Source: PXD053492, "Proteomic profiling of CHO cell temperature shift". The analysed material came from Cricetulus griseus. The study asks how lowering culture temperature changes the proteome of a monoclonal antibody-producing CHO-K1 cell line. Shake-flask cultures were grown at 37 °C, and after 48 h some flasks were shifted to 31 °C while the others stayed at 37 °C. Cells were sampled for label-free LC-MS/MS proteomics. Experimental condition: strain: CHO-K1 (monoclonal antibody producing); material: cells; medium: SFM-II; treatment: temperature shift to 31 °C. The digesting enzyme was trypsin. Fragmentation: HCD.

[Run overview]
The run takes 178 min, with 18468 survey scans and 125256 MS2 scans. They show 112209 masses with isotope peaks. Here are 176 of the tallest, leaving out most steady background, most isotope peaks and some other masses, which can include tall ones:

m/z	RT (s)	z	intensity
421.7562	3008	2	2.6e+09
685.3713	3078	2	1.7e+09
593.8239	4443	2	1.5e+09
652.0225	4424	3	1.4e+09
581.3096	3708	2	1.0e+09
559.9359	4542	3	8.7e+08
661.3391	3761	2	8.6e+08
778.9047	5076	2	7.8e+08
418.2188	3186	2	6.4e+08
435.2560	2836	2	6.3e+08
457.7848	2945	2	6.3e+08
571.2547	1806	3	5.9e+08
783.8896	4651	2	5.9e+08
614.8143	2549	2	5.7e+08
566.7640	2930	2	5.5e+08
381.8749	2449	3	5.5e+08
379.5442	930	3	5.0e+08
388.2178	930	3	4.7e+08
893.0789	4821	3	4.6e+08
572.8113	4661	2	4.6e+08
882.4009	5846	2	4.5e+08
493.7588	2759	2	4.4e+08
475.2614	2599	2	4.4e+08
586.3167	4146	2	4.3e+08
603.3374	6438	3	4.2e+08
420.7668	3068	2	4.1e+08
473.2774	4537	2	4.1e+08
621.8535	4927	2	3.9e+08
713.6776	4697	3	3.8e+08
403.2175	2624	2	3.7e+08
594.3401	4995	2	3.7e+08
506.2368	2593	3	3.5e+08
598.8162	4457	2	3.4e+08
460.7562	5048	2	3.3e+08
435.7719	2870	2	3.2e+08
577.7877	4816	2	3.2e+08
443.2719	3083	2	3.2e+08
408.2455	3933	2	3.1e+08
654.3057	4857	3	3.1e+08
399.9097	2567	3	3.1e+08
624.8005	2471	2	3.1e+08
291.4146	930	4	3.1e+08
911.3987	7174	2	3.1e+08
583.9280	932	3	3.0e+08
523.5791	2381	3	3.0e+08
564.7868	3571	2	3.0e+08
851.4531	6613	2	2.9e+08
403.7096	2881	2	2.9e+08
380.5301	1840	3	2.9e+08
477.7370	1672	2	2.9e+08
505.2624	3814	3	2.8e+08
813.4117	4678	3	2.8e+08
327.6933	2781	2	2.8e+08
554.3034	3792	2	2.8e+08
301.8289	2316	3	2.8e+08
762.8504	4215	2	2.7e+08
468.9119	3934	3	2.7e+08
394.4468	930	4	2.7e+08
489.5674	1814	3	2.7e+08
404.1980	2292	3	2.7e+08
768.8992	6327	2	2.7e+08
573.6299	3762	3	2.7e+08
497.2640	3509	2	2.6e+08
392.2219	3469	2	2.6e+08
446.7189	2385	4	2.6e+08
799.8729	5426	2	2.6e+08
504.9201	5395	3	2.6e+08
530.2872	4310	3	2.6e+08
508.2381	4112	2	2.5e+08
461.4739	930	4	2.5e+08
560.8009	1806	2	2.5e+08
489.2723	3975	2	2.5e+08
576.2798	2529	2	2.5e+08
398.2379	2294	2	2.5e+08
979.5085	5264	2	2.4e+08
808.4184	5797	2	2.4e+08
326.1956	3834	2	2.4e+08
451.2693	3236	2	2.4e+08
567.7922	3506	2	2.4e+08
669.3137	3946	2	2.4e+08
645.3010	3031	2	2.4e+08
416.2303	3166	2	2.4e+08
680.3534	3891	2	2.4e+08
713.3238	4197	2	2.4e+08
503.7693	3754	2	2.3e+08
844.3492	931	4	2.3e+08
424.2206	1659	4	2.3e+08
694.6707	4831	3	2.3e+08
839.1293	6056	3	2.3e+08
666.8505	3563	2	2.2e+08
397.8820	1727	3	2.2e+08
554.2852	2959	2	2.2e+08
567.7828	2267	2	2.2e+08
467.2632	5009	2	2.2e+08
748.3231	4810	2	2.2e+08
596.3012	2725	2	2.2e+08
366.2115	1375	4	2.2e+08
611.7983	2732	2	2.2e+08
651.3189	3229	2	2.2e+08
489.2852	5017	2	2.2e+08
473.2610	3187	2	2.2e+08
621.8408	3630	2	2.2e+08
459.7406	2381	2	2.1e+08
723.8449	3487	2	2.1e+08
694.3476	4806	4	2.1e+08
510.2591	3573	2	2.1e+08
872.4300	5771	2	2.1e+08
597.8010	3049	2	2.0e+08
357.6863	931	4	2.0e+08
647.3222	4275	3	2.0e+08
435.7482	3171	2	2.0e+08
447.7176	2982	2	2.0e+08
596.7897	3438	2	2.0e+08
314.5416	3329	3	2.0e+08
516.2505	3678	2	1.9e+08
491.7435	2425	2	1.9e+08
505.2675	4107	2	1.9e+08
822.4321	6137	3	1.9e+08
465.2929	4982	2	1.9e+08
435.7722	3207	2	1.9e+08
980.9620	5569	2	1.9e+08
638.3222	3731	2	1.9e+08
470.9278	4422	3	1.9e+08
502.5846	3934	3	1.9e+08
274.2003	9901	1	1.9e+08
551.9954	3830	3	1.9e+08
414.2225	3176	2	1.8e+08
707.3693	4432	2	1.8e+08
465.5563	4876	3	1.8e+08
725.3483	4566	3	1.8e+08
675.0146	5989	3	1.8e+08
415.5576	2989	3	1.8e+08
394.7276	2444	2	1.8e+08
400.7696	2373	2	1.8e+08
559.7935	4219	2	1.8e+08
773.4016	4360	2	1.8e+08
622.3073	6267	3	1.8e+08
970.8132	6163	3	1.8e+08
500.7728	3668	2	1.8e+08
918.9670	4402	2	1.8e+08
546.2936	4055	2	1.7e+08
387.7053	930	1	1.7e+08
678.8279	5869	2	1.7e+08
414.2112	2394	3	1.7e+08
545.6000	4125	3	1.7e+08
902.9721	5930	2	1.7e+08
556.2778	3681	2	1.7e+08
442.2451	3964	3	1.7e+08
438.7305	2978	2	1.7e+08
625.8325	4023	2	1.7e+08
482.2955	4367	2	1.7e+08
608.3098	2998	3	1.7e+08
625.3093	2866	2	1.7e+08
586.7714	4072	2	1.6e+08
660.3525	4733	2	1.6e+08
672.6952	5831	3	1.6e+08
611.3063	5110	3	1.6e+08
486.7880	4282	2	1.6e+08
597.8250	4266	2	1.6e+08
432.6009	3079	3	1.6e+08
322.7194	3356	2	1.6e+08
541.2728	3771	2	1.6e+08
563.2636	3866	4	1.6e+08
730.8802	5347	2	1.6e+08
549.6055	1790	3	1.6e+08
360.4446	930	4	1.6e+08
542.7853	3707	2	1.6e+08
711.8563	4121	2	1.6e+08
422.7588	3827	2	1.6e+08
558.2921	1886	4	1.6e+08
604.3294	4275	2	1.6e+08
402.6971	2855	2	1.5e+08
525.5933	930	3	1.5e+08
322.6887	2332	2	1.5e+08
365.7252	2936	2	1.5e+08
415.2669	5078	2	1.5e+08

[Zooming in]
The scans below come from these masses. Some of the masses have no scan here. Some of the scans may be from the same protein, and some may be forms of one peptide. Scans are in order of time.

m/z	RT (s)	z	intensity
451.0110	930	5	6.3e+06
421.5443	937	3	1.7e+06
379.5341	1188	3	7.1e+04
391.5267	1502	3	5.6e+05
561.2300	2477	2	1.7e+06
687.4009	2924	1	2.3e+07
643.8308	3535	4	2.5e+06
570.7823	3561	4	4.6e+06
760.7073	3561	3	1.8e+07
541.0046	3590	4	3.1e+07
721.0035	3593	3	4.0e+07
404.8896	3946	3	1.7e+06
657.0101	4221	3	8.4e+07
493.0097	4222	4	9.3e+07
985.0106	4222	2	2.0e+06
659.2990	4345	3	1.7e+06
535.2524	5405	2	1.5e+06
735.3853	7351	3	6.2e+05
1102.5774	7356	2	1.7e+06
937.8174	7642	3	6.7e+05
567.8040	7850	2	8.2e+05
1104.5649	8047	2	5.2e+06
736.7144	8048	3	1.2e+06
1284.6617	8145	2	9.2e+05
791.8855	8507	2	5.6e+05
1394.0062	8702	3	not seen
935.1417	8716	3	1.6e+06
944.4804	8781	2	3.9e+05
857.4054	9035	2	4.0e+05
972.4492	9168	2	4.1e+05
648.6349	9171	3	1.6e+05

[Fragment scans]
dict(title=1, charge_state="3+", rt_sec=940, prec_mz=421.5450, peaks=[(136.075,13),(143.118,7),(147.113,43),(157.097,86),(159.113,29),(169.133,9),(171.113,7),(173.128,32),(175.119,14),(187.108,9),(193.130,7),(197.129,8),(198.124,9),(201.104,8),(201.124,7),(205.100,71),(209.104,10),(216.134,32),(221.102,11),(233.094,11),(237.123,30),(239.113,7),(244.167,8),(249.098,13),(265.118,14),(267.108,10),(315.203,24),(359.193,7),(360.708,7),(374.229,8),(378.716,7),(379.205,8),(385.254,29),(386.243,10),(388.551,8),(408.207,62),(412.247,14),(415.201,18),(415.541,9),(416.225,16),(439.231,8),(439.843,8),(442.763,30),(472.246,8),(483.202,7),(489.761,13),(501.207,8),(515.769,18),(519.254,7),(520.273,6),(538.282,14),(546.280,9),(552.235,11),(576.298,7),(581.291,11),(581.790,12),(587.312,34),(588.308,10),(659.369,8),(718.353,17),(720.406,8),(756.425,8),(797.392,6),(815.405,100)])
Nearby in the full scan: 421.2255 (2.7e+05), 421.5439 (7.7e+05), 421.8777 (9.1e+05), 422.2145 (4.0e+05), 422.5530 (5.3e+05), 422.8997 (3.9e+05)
Peak identities: 147.113 = y1 | 315.203 = y3 | 386.243 = y4 | 587.312 = y7 | 718.353 = y8 | 815.405 = y9 | 408.207 = y9^2 | 515.769 = y11^2 | 581.291 = y12^2 | 233.094 = b2 | 201.124 = y2-NH3 | 797.392 = y9-H2O | 205.100 = a2 | 415.541 = precursor-H2O^3 | 501.207 = internal PMGGSA | 581.790 = y12^2+i
Proposed sequence: TMSKPMGGSAPAK, probability 99%

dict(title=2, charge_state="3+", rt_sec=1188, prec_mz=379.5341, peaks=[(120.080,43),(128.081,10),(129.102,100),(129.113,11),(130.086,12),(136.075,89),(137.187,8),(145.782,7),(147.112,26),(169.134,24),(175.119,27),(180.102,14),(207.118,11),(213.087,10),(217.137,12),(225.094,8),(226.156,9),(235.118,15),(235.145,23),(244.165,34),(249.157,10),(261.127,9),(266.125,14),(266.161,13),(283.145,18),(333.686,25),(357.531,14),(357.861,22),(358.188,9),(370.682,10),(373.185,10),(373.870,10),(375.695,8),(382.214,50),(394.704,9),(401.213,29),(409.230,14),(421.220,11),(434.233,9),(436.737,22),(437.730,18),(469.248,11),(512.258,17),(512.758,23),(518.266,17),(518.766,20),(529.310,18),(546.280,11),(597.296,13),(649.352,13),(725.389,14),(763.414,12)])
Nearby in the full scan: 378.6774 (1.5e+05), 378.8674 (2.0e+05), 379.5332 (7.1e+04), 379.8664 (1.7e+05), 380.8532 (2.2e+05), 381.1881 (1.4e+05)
Peak identities: 175.119 = y1 | 401.213 = y3 | 529.310 = y4 | 333.686 = y5^2 | 763.414 = y6 | 382.214 = y6^2 | 512.258 = y8^2 | 649.352 = y5-NH3 | 437.730 = y7-H2O^2 | 217.137 = a2 | 129.113 = immonium R
Proposed sequence: LMEPHKPER, probability 99%

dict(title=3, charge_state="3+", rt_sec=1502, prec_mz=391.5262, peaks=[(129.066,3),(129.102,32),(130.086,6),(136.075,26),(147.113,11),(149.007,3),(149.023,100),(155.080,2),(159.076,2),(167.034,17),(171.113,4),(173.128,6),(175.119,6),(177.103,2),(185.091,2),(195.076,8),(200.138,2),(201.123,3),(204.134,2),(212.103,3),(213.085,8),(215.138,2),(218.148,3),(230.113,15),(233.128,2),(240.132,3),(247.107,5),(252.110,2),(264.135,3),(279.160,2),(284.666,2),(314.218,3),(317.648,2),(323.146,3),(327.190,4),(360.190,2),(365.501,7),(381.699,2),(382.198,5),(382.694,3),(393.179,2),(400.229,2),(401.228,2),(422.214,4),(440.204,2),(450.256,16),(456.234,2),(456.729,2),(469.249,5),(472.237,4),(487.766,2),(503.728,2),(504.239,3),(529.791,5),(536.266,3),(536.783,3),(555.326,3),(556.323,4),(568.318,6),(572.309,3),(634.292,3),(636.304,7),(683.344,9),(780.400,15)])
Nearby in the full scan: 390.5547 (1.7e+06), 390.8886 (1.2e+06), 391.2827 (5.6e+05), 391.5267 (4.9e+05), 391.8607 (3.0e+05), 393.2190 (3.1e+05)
Peak identities: 147.113 = y1 | 218.148 = y2 | 469.249 = y4 | 568.318 = y5 | 284.666 = y5^2 | 683.344 = y6 | 780.400 = y7 | 472.237 = y8^2 | 536.266 = y9^2 | 230.113 = b2 | 393.179 = b3 | 129.102 = y1-H2O | 130.086 = y1-NH3 | 200.138 = y2-H2O | 201.123 = y2-NH3 | 381.699 = y7-H2O^2 | 382.198 = y7-NH3^2 | 212.103 = b2-H2O | 213.085 = b2-NH3 | 323.146 = internal NHA | 422.214 = internal VNHA | 634.292 = internal PDVNHA | 136.075 = immonium Y
Proposed sequence: TQYPDVNHAK, probability 99%

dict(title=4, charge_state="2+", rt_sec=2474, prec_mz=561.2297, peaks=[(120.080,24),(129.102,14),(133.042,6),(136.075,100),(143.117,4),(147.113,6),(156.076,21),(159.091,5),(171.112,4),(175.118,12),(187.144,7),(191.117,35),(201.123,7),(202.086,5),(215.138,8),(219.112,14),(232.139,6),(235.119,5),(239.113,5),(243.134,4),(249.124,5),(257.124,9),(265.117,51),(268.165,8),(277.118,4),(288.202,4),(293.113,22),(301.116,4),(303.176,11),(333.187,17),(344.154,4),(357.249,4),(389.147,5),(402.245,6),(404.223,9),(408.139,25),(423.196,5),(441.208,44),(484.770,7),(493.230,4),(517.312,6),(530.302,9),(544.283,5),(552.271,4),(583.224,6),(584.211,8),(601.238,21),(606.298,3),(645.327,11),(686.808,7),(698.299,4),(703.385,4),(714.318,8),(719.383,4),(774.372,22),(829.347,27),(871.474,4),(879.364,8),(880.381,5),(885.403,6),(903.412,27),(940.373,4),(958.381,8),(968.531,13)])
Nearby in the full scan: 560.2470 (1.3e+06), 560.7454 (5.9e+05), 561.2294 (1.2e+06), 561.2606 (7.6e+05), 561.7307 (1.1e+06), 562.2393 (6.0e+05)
Peak identities: 156.076 = y1 | 257.124 = y2 | 344.154 = y3 | 441.208 = y4 | 601.238 = y5 | 714.318 = y6 | 829.347 = y7 | 958.381 = y8 | 293.113 = b2 | 408.139 = b3 | 239.113 = y2-H2O | 423.196 = y4-H2O | 583.224 = y5-H2O | 940.373 = y8-H2O | 265.117 = a2 | 389.147 = internal DIC[Carbamidomethyl] | 133.042 = immonium C(cam) | 136.075 = immonium Y
Proposed sequence: YEDIC[Carbamidomethyl]PSTH, probability 99%

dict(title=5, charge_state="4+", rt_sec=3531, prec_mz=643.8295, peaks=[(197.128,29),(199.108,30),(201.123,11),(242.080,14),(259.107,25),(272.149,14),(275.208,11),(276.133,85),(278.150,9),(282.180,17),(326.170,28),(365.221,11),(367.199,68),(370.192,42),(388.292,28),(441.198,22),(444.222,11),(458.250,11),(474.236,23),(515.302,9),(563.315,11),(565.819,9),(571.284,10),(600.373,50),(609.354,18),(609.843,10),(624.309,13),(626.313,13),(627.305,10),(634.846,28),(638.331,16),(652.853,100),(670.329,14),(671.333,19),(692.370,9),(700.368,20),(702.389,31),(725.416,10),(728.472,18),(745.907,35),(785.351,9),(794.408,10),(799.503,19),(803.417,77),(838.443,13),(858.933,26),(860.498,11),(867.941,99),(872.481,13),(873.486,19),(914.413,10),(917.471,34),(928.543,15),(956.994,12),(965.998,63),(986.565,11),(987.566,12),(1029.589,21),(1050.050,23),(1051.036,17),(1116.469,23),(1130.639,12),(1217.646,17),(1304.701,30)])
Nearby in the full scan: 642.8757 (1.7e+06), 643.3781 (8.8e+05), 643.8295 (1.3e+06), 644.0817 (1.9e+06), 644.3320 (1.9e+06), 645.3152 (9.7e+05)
Peak identities: 275.208 = y2 | 388.292 = y3 | 600.373 = y5 | 728.472 = y6 | 799.503 = y7 | 928.543 = y8 | 1029.589 = y9 | 515.302 = y9^2 | 1130.639 = y10 | 565.819 = y10^2 | 1304.701 = y12 | 652.853 = y12^2 | 702.389 = y13^2 | 745.907 = y14^2 | 803.417 = y15^2 | 867.941 = y16^2 | 917.471 = y17^2 | 965.998 = y18^2 | 1050.050 = y20^2 | 700.368 = y20^3 | 276.133 = b2 | 474.236 = b4 | 571.284 = b5 | 838.443 = b8 | 794.408 = y15-H2O^2 | 858.933 = y16-H2O^2 | 956.994 = y18-H2O^2 | 259.107 = b2-NH3 | 624.309 = b6-H2O | 197.128 = internal PV | 199.108 = internal PT | 326.170 = internal PVE | 367.199 = internal PTPA | 441.198 = internal PVED | 563.315 = internal PTPAPV
Proposed sequence: FQPTPAPVEDSVSSTTEAKPDLKK, probability 99%

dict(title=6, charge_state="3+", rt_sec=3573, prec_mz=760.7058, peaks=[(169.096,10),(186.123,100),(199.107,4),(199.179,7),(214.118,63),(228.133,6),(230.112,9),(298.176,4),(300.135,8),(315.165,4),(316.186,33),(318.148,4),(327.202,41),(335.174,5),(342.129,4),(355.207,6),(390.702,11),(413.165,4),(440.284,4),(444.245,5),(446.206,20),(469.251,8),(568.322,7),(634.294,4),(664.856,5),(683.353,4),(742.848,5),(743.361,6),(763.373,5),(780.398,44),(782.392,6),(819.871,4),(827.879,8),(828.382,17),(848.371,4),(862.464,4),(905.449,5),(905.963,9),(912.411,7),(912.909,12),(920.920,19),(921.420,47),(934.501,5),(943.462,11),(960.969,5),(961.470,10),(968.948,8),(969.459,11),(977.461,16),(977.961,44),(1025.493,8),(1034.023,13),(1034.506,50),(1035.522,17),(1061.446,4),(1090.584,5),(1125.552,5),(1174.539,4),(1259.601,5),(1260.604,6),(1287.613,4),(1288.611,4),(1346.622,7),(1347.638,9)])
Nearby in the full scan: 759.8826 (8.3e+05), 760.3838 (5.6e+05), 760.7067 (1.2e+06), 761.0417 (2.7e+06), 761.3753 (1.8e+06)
Compared with scan 3, the neutral mass is about 1107.54 Da heavier. The peaks in common include that scan's y4, y5, y6 and y7.
Peak identities: 355.207 = y3 | 469.251 = y4 | 568.322 = y5 | 683.353 = y6 | 780.398 = y7 | 390.702 = y7^2 | 943.462 = y8 | 1259.601 = y11 | 1346.622 = y12 | 827.879 = y15^2 | 920.920 = y16^2 | 977.461 = y17^2 | 214.118 = b2 | 327.202 = b3 | 440.284 = b4 | 763.373 = y7-NH3 | 912.411 = y16-NH3^2 | 968.948 = y17-NH3^2 | 1025.493 = y18-NH3^2 | 186.123 = a2 | 230.112 = internal TQ | 634.294 = internal PDVNHA | 912.909 = y16-NH3^2+i | 1260.604 = y11+i
Proposed sequence: NVIIWGNHSSTQYPDVNHAK, probability 99%

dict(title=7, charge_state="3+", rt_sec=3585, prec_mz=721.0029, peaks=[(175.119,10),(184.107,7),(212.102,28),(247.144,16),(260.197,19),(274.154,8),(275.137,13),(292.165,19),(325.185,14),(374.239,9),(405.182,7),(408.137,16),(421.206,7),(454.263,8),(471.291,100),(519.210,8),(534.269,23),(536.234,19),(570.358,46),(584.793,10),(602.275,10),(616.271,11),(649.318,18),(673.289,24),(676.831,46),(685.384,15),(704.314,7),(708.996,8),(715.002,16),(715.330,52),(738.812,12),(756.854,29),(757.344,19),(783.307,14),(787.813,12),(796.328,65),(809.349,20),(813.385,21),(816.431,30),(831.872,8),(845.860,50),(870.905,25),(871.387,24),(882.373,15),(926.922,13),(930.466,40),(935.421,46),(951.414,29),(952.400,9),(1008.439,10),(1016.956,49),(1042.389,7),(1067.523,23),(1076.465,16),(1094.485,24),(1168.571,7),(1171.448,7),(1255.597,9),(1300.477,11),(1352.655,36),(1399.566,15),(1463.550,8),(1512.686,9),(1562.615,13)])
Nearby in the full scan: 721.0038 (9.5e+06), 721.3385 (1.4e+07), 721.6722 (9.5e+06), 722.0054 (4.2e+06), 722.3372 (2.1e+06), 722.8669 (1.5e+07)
Peak identities: 260.197 = y2 | 374.239 = y3 | 471.291 = y4 | 570.358 = y5 | 685.384 = y6 | 816.431 = y7 | 930.466 = y8 | 1067.523 = y9 | 534.269 = y9^2 | 1168.571 = y10 | 584.793 = y10^2 | 1255.597 = y11 | 1352.655 = y12 | 676.831 = y12^2 | 1512.686 = y13 | 756.854 = y13^2 | 813.385 = y14^2 | 870.905 = y15^2 | 935.421 = y16^2 | 1016.956 = y17^2 | 292.165 = b2 | 421.206 = b3 | 536.234 = b4 | 649.318 = b5 | 809.349 = b6 | 405.182 = b6^2 | 1094.485 = b9 | 616.271 = b10^2 | 673.289 = b11^2 | 738.812 = b12^2 | 796.328 = b13^2 | 845.860 = b14^2 | 951.414 = b16^2 | 454.263 = y4-NH3 | 926.922 = y16-NH3^2 | 1008.439 = y17-NH3^2 | 274.154 = b2-H2O | 275.137 = b2-NH3 | 519.210 = b4-NH3 | 1076.465 = b9-H2O | 787.813 = b13-NH3^2 | 715.002 = precursor-H2O^3 | 715.330 = precursor-NH3^3 | 184.107 = internal PN-CO | 212.102 = internal PN | 325.185 = internal PNI | 408.137 = internal YED
Proposed sequence: KYEDIC[Carbamidomethyl]PSTHNMDVPNIK, probability 99%

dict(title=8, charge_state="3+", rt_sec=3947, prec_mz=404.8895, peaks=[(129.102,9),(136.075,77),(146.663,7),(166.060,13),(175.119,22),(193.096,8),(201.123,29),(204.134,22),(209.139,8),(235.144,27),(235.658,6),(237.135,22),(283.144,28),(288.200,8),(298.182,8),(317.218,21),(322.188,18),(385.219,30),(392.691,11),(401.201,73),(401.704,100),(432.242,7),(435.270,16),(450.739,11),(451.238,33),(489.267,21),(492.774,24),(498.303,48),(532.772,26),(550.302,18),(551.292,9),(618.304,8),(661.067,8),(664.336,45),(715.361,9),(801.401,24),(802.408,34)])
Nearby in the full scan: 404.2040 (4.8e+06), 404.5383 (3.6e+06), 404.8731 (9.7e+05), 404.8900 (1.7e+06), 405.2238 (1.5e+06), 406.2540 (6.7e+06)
Peak identities: 204.134 = y2 | 317.218 = y3 | 432.242 = y4 | 489.267 = y5 | 618.304 = y6 | 715.361 = y7 | 492.774 = y9^2 | 385.219 = b3 | 498.303 = b4 | 298.182 = b5^2 | 129.102 = y1-H2O | 201.123 = a2
Proposed sequence: DLRLPEGDLGK, probability 99%

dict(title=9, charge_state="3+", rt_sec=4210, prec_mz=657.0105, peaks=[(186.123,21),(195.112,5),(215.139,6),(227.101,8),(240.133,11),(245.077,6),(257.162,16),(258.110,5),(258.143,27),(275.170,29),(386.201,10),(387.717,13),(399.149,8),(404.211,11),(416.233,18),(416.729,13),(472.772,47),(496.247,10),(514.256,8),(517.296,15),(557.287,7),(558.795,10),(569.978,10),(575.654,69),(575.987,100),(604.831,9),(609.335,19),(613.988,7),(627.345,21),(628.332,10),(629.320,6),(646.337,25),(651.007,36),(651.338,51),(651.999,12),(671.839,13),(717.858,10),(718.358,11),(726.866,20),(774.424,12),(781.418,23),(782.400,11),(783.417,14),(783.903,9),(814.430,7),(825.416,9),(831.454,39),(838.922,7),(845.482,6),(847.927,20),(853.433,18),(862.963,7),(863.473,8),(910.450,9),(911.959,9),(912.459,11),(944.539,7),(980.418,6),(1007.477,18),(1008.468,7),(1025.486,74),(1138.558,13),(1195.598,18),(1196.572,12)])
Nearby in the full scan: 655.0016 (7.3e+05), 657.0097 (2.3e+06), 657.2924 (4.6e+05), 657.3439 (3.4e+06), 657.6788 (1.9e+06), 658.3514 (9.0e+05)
Peak identities: 275.170 = y2 | 404.211 = y3 | 517.296 = y4 | 646.337 = y5 | 774.424 = y6 | 387.717 = y6^2 | 831.454 = y7 | 416.233 = y7^2 | 944.539 = y8 | 472.772 = y8^2 | 558.795 = y10^2 | 671.839 = y12^2 | 575.654 = y15^3 | 245.077 = b2 | 514.256 = b4 | 627.345 = b5 | 853.433 = b7 | 910.450 = b8 | 1025.486 = b9 | 1138.558 = b10 | 1195.598 = b11 | 726.866 = b13^2 | 783.417 = b14^2 | 847.927 = b15^2 | 911.959 = b16^2 | 257.162 = y2-H2O | 258.143 = y2-NH3 | 386.201 = y3-H2O | 628.332 = y5-H2O | 629.320 = y5-NH3 | 814.430 = y7-NH3 | 496.247 = b4-H2O | 609.335 = b5-H2O | 1007.477 = b9-H2O | 1008.468 = b9-NH3 | 717.858 = b13-H2O^2 | 718.358 = b13-NH3^2 | 838.922 = b15-H2O^2 | 651.007 = precursor-H2O^3 | 651.338 = precursor-NH3^3 | 186.123 = internal GK | 227.101 = internal PE | 399.149 = internal PEGD | 575.987 = y15^3+i | 912.459 = b16^2+i
Proposed sequence: EDLRLPEGDLGKEIEQK, probability 99%

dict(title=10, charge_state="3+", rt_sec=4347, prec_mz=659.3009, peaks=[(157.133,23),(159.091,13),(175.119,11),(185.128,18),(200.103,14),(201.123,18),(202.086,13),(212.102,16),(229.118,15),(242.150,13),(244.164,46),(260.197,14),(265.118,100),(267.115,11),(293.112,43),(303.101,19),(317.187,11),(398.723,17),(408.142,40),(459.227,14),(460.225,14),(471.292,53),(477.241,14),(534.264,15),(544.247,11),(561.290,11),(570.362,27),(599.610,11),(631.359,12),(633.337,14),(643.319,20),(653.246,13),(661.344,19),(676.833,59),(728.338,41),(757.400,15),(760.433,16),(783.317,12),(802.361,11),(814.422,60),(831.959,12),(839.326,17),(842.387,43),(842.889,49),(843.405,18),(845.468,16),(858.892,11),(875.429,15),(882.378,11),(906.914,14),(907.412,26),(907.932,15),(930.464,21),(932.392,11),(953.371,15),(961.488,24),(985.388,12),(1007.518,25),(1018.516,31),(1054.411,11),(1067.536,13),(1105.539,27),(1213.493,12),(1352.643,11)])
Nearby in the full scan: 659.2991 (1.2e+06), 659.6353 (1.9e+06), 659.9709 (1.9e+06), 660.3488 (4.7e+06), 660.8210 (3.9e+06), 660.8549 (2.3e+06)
Against scan 7, this peptide measures about 185.11 Da lighter. The peaks in common include that scan's y2, y4, y5, y8, y9, y9^2, y12 and y12^2.
Peak identities: 260.197 = y2 | 471.292 = y4 | 570.362 = y5 | 930.464 = y8 | 1067.536 = y9 | 534.264 = y9^2 | 1352.643 = y12 | 676.833 = y12^2 | 728.338 = y13^2 | 842.387 = y15^2 | 906.914 = y16^2 | 293.112 = b2 | 408.142 = b3 | 265.118 = a2 | 842.889 = y15^2+i | 907.412 = y16^2+i
Proposed sequence: YEDICPSTHNMDVPNIK, probability 99%

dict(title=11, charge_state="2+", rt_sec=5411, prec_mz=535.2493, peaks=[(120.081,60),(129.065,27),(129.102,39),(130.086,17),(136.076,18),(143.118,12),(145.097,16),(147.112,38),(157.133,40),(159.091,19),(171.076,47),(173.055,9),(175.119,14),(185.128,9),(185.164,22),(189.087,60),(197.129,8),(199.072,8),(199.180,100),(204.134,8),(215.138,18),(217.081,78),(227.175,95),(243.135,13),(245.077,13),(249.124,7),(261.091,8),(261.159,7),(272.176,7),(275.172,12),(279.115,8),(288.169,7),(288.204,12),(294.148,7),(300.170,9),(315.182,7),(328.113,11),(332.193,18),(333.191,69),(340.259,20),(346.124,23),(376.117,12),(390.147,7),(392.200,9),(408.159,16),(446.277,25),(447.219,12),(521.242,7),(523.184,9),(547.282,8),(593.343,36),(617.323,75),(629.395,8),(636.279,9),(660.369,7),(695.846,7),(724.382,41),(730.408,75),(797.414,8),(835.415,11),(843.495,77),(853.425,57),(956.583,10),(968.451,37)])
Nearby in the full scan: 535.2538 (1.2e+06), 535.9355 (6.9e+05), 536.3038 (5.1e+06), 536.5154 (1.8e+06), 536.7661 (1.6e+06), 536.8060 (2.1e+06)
Peak identities: 147.112 = y1 | 333.191 = y2 | 446.277 = y3 | 593.343 = y4 | 724.382 = y5 | 853.425 = y6 | 968.451 = y7 | 217.081 = b2 | 346.124 = b3 | 129.102 = y1-H2O | 130.086 = y1-NH3 | 315.182 = y2-H2O | 835.415 = y6-H2O | 199.072 = b2-H2O | 328.113 = b3-H2O | 189.087 = a2 | 376.117 = internal DEM | 390.147 = internal EMF-H2O | 392.200 = internal MFL | 408.159 = internal EMF | 521.242 = internal EMFL | 523.184 = internal DEMF | 120.081 = immonium F | 159.091 = immonium W
Proposed sequence: TDEMFLWK, probability 90%
Probable co-eluting peptide: ILILGLDGAGK [z=2] - 204.134 = y2 | 227.175 = b2 | 275.172 = y3 | 332.193 = y4 | 340.259 = b3 | 447.219 = y5 | 617.323 = y7 | 730.408 = y8 | 843.495 = y9

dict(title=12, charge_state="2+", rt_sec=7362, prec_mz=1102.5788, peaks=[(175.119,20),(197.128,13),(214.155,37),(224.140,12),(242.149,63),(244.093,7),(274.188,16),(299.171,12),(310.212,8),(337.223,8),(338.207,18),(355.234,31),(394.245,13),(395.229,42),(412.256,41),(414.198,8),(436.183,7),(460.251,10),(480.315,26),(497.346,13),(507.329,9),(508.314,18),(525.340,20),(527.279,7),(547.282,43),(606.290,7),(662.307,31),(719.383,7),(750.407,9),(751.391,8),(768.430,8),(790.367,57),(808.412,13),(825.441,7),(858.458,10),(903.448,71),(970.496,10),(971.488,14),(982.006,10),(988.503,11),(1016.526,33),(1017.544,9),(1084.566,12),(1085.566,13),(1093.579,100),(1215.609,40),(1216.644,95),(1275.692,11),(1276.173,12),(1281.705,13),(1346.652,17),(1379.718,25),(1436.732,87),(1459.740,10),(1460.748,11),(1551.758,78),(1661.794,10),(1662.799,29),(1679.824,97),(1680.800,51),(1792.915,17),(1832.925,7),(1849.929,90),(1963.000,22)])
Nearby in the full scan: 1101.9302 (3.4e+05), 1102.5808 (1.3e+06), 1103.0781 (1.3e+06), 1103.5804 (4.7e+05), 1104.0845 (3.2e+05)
Peak identities: 175.119 = y1 | 274.188 = y2 | 460.251 = y4 | 547.282 = y5 | 662.307 = y6 | 790.367 = y7 | 903.448 = y8 | 1016.526 = y9 | 1216.644 = y11 | 1379.718 = y12 | 1436.732 = y13 | 1551.758 = y14 | 1679.824 = y15 | 1792.915 = y16 | 1849.929 = y17 | 1963.000 = y18 | 982.006 = y18^2 | 242.149 = b2 | 355.234 = b3 | 412.256 = b4 | 525.340 = b5 | 768.430 = b7 | 825.441 = b8 | 988.503 = b9 | 1085.566 = y10-H2O | 1661.794 = y15-H2O | 1662.799 = y15-NH3 | 1832.925 = y17-NH3 | 224.140 = b2-H2O | 337.223 = b3-H2O | 338.207 = b3-NH3 | 394.245 = b4-H2O | 395.229 = b4-NH3 | 507.329 = b5-H2O | 508.314 = b5-NH3 | 750.407 = b7-H2O | 751.391 = b7-NH3 | 808.412 = b8-NH3 | 970.496 = b9-H2O | 971.488 = b9-NH3 | 1084.566 = b10-NH3 | 214.155 = a2 | 497.346 = a5 | 1093.579 = precursor-H2O^2 | 244.093 = internal QD | 299.171 = internal GIQ | 414.198 = internal GIQD
Proposed sequence: QLIGIQDGYLSLLQDSGEVR, probability 99%

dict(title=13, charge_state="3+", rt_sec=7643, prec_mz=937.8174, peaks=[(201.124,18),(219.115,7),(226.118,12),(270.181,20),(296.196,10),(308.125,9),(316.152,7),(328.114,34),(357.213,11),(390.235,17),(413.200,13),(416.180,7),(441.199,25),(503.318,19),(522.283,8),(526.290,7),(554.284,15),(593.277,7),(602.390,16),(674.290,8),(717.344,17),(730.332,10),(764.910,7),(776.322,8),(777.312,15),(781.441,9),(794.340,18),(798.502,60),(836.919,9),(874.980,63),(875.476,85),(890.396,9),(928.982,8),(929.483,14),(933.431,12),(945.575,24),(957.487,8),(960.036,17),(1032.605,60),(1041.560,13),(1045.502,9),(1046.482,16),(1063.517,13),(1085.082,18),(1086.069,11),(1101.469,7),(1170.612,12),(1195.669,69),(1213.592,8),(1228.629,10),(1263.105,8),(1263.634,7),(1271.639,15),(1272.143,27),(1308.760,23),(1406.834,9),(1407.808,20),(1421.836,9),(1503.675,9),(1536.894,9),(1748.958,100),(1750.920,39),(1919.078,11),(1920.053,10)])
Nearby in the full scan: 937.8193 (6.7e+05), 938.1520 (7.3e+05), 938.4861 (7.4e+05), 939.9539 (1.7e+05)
Peak identities: 390.235 = y3 | 503.318 = y4 | 602.390 = y5 | 798.502 = y7 | 945.575 = y8 | 1032.605 = y9 | 1195.669 = y10 | 1308.760 = y11 | 1421.836 = y12 | 1536.894 = y13 | 1748.958 = y15 | 874.980 = y15^2 | 1919.078 = y17 | 960.036 = y17^2 | 1041.560 = y18^2 | 1085.082 = y19^2 | 1170.612 = y21^2 | 1271.639 = y23^2 | 270.181 = b3 | 357.213 = b4 | 730.332 = b8 | 1063.517 = b11 | 1503.675 = b15 | 1263.105 = y23-NH3^2 | 1045.502 = b11-H2O | 1046.482 = b11-NH3 | 201.124 = internal IS | 296.196 = internal PVV | 308.125 = internal SYG | 316.152 = internal ISD | 328.114 = internal PDD | 441.199 = internal IPDD | 554.284 = internal PDDLL | 717.344 = internal PDDLLY | 875.476 = y15^2+i | 1272.143 = y23^2+i
Proposed sequence: GVISDGNSYGIPDDLLYSFPVVIKDK, probability 99%

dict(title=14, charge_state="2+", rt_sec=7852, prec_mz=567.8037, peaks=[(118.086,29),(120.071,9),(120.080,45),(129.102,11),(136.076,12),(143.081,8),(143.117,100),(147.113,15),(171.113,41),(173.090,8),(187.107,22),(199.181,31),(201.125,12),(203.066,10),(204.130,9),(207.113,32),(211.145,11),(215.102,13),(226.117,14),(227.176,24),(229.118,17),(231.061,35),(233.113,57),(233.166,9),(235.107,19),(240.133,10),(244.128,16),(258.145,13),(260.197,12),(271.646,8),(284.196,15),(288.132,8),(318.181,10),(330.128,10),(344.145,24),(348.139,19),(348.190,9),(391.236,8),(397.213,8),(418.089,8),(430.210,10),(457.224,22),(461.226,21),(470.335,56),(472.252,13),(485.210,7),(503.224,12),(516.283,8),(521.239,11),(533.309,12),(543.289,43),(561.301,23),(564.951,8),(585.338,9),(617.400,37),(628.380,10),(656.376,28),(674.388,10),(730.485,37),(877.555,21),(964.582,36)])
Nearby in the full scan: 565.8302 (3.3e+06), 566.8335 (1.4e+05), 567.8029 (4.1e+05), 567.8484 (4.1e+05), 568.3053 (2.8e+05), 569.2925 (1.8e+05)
Peak identities: 118.086 = y1 | 233.113 = y2 | 348.139 = y3 | 461.226 = y4 | 143.081 = b2 | 244.128 = b3 | 561.301 = b6 | 674.388 = b7 | 215.102 = y2-H2O | 330.128 = y3-H2O | 226.117 = b3-H2O | 430.210 = b5-H2O | 543.289 = b6-H2O | 656.376 = b7-H2O | 533.309 = a6 | 284.196 = internal GLI | 318.181 = internal FGL | 344.145 = internal LDD | 120.080 = immonium F
Proposed sequence: AATFGLILDDV, probability 99%

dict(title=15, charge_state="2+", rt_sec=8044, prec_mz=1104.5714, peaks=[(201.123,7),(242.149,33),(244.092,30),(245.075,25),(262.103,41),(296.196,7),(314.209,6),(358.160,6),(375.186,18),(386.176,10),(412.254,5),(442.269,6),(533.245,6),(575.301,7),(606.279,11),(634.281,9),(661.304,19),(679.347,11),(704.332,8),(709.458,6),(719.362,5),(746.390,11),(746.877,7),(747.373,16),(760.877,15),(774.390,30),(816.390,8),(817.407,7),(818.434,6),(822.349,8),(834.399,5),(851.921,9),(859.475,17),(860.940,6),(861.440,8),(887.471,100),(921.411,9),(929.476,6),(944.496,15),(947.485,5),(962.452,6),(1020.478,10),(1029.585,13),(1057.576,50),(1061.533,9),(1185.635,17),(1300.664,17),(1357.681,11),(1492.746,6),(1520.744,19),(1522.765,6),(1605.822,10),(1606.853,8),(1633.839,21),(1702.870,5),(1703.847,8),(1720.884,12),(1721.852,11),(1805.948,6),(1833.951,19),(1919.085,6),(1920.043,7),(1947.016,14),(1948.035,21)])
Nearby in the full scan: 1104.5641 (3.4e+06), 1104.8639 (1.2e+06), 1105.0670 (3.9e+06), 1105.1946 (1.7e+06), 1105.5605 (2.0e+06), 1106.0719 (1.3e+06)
Peak identities: 262.103 = y2 | 375.186 = y3 | 575.301 = y5 | 386.176 = b3 | 533.245 = b4 | 661.304 = b5 | 774.390 = b6 | 887.471 = b7 | 944.496 = b8 | 1057.576 = b9 | 1185.635 = b10 | 1300.664 = b11 | 1357.681 = b12 | 679.347 = b12^2 | 1520.744 = b13 | 760.877 = b13^2 | 1633.839 = b14 | 817.407 = b14^2 | 1720.884 = b15 | 860.940 = b15^2 | 1833.951 = b16 | 1947.016 = b17 | 244.092 = y2-H2O | 245.075 = y2-NH3 | 358.160 = y3-NH3 | 1805.948 = y16-NH3 | 1702.870 = b15-H2O | 1703.847 = b15-NH3 | 851.921 = b15-H2O^2 | 746.390 = a6 | 859.475 = a7 | 1029.585 = a9 | 1492.746 = a13 | 201.123 = internal LS | 242.149 = internal QL | 296.196 = internal LSL-H2O | 314.209 = internal LSL | 412.254 = internal QLIG | 861.440 = b15^2+i | 1948.035 = b17+i
Proposed sequence: RNDFQLIGIQDGYLSLLQD, probability 99%

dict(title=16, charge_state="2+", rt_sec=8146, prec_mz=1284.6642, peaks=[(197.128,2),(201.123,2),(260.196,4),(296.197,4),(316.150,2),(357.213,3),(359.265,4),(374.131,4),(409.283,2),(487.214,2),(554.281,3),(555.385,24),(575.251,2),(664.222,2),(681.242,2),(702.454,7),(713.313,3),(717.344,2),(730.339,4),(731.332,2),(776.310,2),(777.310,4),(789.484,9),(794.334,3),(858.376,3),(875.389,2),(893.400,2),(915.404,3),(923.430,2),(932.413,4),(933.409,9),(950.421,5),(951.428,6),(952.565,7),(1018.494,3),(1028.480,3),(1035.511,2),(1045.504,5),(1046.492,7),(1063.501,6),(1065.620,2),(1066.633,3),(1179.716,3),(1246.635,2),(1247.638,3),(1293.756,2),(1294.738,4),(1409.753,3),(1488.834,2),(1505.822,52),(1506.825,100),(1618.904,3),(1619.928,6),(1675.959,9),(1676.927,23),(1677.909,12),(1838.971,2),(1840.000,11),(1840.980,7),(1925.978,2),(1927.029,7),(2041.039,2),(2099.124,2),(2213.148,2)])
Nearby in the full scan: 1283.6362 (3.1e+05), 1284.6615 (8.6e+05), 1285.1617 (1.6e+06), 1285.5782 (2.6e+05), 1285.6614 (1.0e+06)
Relative to scan 13, this peptide measures about 243.12 Da lighter. The peaks in common include scan 13's b4, b8 and b11. Moved by the same mass: that scan's y4 to 260.196 (y2 here), y5 to 359.265 (y3 here), y7 to 555.385 (y5 here), y8 to 702.454 (y6 here), y9 to 789.484 (y7 here).
Peak identities: 260.196 = y2 | 359.265 = y3 | 555.385 = y5 | 702.454 = y6 | 789.484 = y7 | 1293.756 = y11 | 1505.822 = y13 | 1618.904 = y14 | 1838.971 = y16 | 357.213 = b4 | 730.339 = b8 | 893.400 = b9 | 950.421 = b10 | 1063.501 = b11 | 1247.638 = y23-NH3^2 | 713.313 = b8-NH3 | 875.389 = b9-H2O | 932.413 = b10-H2O | 1045.504 = b11-H2O | 1035.511 = a11 | 197.128 = internal PV | 201.123 = internal IS | 296.197 = internal PVV | 316.150 = internal ISD | 374.131 = internal SDGN | 409.283 = internal PVVI | 554.281 = internal PDDLL | 717.344 = internal PDDLLY
Proposed sequence: GVISDGNSYGIPDDLLYSFPVVIK, probability 99%

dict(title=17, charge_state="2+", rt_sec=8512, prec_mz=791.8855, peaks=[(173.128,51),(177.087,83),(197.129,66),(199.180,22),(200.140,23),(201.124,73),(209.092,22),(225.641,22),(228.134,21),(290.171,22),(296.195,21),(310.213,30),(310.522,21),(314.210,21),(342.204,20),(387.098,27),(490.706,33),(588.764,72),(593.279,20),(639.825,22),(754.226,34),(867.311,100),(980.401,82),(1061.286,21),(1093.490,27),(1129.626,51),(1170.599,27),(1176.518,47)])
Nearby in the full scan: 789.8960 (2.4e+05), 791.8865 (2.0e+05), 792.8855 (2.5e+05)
Peak identities: 177.087 = y2 | 290.171 = y3 | 754.226 = b6 | 867.311 = b7 | 980.401 = b8 | 1093.490 = b9 | 1176.518 = b10-H2O | 296.195 = internal ITV-H2O | 314.210 = internal ITV
Proposed sequence: YDC[Carbamidomethyl]GEEILITVLSA, probability 90%

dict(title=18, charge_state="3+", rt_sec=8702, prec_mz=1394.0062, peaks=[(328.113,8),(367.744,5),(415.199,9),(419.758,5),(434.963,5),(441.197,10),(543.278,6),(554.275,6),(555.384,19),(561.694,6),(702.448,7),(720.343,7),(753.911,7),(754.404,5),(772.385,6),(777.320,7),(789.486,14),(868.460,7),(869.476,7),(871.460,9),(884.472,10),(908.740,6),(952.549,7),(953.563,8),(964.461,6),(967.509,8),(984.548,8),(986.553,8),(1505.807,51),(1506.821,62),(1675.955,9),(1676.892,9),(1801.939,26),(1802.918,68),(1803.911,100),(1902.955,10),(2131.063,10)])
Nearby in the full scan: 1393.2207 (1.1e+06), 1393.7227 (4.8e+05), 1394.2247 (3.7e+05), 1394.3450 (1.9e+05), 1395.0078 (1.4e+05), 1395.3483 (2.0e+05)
Relative to scan 16, this peptide measures about 1611.68 Da heavier. Recurring here: scan 16's y5, y6, y7 and y13.
Peak identities: 555.384 = y5 | 702.448 = y6 | 789.486 = y7 | 952.549 = y8 | 1505.807 = y13 | 1675.955 = y15 | 415.199 = b3 | 720.343 = b6 | 328.113 = internal PDD | 441.197 = internal IPDD | 1506.821 = y13+i
Proposed sequence: DIWFGTPEGEFVSM[Oxidation]GVISDGNSYGIPDDLLYSFPVVIK, probability 60%

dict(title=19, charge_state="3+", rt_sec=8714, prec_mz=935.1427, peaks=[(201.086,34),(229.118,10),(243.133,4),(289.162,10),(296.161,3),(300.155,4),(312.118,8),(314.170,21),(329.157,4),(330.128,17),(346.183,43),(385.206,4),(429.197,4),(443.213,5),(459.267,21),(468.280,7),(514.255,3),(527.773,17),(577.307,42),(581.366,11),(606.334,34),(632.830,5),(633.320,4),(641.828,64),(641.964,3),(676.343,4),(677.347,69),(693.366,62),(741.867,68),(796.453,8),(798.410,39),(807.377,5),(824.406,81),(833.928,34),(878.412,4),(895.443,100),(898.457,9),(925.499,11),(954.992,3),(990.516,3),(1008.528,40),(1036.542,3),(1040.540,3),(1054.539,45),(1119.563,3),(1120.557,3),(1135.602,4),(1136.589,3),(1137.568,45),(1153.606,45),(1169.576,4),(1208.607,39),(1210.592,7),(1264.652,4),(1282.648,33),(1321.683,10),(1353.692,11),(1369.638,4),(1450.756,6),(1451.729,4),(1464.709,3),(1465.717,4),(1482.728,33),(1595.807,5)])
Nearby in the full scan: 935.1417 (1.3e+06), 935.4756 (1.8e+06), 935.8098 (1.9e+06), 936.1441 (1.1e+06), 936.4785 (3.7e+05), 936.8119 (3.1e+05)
Peak identities: 289.162 = y2 | 346.183 = y3 | 459.267 = y4 | 606.334 = y5 | 693.366 = y6 | 824.406 = y7 | 895.443 = y8 | 1008.528 = y9 | 1137.568 = y10 | 1208.607 = y11 | 1321.683 = y12 | 468.280 = b5 | 581.366 = b6 | 796.453 = b8 | 925.499 = b9 | 1054.539 = b10 | 1153.606 = b11 | 1282.648 = b12 | 1353.692 = b13 | 1482.728 = b14 | 1595.807 = b15 | 329.157 = y3-NH3 | 676.343 = y6-NH3 | 807.377 = y7-NH3 | 878.412 = y8-NH3 | 990.516 = y9-H2O | 1119.563 = y10-H2O | 1135.602 = b11-H2O | 1136.589 = b11-NH3 | 1464.709 = b14-H2O | 201.086 = internal EA | 229.118 = internal EV | 243.133 = internal EL | 296.161 = internal AEL-H2O | 300.155 = internal VEA | 312.118 = internal EAE-H2O | 314.170 = internal AEL | 330.128 = internal EAE | 385.206 = internal AELA | 429.197 = internal EVEA | 443.213 = internal EAEL | 1120.557 = y10-H2O+i | 1465.717 = b14-H2O+i
Proposed sequence: PIGTVLSQEEVEAELAELAMSFLGNR, probability 45%; IPGTVLSQEEVEAELAELAMSFLGNR, probability 25%
These differ by one swap of neighbours.

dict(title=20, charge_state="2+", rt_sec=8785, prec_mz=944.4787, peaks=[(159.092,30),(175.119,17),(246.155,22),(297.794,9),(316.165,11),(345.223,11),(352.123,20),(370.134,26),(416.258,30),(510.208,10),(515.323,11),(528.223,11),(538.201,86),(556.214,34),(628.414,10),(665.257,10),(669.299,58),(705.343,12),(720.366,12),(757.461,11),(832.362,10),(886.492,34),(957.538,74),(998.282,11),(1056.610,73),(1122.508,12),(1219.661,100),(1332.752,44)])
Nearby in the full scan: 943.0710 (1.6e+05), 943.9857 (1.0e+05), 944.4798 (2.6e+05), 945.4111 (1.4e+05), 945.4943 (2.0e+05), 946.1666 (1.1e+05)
Peak identities: 175.119 = y1 | 246.155 = y2 | 345.223 = y3 | 416.258 = y4 | 515.323 = y5 | 628.414 = y6 | 757.461 = y7 | 886.492 = y8 | 957.538 = y9 | 1056.610 = y10 | 1219.661 = y11 | 1332.752 = y12 | 370.134 = b4 | 556.214 = b5 | 669.299 = b6 | 832.362 = b7 | 352.123 = b4-H2O | 538.201 = b5-H2O | 528.223 = a5 | 159.092 = immonium W
Proposed sequence: [Gln->pyro-Glu]-QNGSWLYVAEELVAVAR, probability 99%

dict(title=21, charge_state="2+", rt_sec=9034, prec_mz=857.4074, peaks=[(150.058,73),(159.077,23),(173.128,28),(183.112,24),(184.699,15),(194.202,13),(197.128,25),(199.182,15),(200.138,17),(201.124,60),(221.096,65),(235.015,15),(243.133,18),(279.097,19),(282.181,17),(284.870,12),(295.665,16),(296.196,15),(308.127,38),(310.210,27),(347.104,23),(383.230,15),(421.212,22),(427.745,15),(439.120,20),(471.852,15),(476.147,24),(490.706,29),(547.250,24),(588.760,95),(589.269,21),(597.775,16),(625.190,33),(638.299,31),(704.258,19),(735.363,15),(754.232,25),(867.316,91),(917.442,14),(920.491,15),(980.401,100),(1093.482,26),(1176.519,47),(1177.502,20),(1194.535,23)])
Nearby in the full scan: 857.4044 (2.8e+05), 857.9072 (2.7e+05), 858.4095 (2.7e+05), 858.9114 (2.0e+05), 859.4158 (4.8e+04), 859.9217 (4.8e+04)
Against scan 17, the neutral mass is about 131.04 Da heavier. Shared peaks include scan 17's b6, b7, b8 and b9. Shifted by that mass: scan 17's y2 to 308.127 (y3 here), y3 to 421.212 (y4 here).
Peak identities: 150.058 = y1 | 221.096 = y2 | 308.127 = y3 | 421.212 = y4 | 279.097 = b2 | 625.190 = b5 | 754.232 = b6 | 867.316 = b7 | 980.401 = b8 | 1093.482 = b9 | 1194.535 = b10 | 1176.519 = b10-H2O | 159.077 = internal SA | 173.128 = internal TV-CO | 183.112 = internal TV-H2O | 201.124 = internal TV | 243.133 = internal EI | 347.104 = internal C[Carbamidomethyl]GE | 476.147 = internal C[Carbamidomethyl]GEE
Proposed sequence: YDC[Carbamidomethyl]GEEILITVLSAM, probability 99%

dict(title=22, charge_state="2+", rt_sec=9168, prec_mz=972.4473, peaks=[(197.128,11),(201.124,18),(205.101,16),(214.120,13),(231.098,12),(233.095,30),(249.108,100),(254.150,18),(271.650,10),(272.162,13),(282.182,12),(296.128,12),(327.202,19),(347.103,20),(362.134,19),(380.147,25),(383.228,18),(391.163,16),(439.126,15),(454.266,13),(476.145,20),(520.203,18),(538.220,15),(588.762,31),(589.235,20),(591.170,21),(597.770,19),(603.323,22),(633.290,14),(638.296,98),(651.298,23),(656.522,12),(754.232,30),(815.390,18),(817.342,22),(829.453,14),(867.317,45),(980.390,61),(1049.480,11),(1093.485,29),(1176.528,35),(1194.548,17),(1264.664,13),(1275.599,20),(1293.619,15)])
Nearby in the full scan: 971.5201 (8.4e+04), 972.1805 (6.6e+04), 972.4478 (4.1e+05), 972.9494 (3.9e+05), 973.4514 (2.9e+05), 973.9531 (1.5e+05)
Relative to scan 21, this peptide measures about 230.08 Da heavier. Recurring here: that scan's b6, b7, b8, b9 and b10. Shifted by that mass: scan 21's y1 to 380.147 (y3 here), y4 to 651.298 (y6 here).
Peak identities: 249.108 = y2 | 380.147 = y3 | 538.220 = y5 | 651.298 = y6 | 439.126 = b3 | 754.232 = b6 | 867.317 = b7 | 980.390 = b8 | 1093.485 = b9 | 1194.548 = b10 | 1293.619 = b11 | 231.098 = y2-H2O | 362.134 = y3-H2O | 520.203 = y5-H2O | 633.290 = y6-H2O | 1176.528 = b10-H2O | 1275.599 = b11-H2O | 201.124 = internal TV | 205.101 = internal MT-CO | 233.095 = internal MT | 254.150 = internal LSA-H2O | 272.162 = internal LSA | 347.103 = internal C[Carbamidomethyl]GE | 391.163 = internal SAMT | 476.145 = internal C[Carbamidomethyl]GEE
Proposed sequence: YDC[Carbamidomethyl]GEEILITVLSAMTE, probability 99%

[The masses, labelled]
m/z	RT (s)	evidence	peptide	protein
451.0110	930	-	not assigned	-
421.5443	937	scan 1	TMSKPMGGSAPAK	Ckap5
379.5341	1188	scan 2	LMEPHKPER	Ppm1f
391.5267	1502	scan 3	TQYPDVNHAK	Mdh1
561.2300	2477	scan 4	YEDIC[Carbamidomethyl]PSTH	Eif5a
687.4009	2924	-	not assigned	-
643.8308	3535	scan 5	FQPTPAPVEDSVSSTTEAKPDLKK	Ckap5
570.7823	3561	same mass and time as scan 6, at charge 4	NVIIWGNHSSTQYPDVNHAK	Mdh1
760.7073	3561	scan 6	NVIIWGNHSSTQYPDVNHAK	Mdh1
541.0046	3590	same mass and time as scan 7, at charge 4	KYEDIC[Carbamidomethyl]PSTHNMDVPNIK	Eif5a
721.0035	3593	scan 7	KYEDIC[Carbamidomethyl]PSTHNMDVPNIK	Eif5a
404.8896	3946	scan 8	DLRLPEGDLGK	Eif5a
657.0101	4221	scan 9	EDLRLPEGDLGKEIEQK	Eif5a
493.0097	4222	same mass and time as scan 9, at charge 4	EDLRLPEGDLGKEIEQK	Eif5a
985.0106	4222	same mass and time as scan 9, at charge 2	EDLRLPEGDLGKEIEQK	Eif5a
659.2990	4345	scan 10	YEDICPSTHNMDVPNIK	Eif5a
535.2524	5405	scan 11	TDEMFLWK	Ppm1f
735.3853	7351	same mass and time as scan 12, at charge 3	QLIGIQDGYLSLLQDSGEVR	Eif5a
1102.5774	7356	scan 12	QLIGIQDGYLSLLQDSGEVR	Eif5a
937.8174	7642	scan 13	GVISDGNSYGIPDDLLYSFPVVIKDK	Mdh1
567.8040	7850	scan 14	AATFGLILDDV	Phb
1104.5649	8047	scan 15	RNDFQLIGIQDGYLSLLQD	Eif5a
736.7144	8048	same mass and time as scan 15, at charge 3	RNDFQLIGIQDGYLSLLQD	Eif5a
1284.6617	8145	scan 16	GVISDGNSYGIPDDLLYSFPVVIK	Mdh1
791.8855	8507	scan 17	YDC[Carbamidomethyl]GEEILITVLSA	Eif5a
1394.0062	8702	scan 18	DIWFGTPEGEFVSM[Oxidation]GVISDGNSYGIPDDLLYSFPVVIK (uncertain)	Mdh1, if the peptide is right
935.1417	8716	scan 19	PIGTVLSQEEVEAELAELAMSFLGNR (only a guess)	-
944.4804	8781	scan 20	[Gln->pyro-Glu]-QNGSWLYVAEELVAVAR	Ppm1f
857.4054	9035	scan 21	YDC[Carbamidomethyl]GEEILITVLSAM	Eif5a
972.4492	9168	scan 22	YDC[Carbamidomethyl]GEEILITVLSAMTE	Eif5a
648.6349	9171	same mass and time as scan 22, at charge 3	YDC[Carbamidomethyl]GEEILITVLSAMTE	Eif5a

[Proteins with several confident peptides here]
- Scans 1 and 5: 2 peptides of Cytoskeleton-associated protein 5 (Ckap5, A0A8C2M2M6). These scans cover residues 1090-1126 of its 2032 residues.
- Scans 2, 11 and 20: 3 peptides of Protein phosphatase 1F (Ppm1f, G3HFY1). These scans cover residues 232-239, 282-290 and 376-392 of its 448 residues.
- Scans 3, 6, 13 and 16: 4 peptides of Malate dehydrogenase (Mdh1, G3HDQ2). These scans cover residues 180-199 and 270-295 of its 334 residues. Scan 18 may belong here too.
- Scans 4, 7, 8, 9, 10, 12, 15, 17, 21 and 22: 10 peptides of Eukaryotic translation initiation factor 5A (Eif5a, A0A8C2MWQ9). These scans cover residues 68-143 of its 154 residues.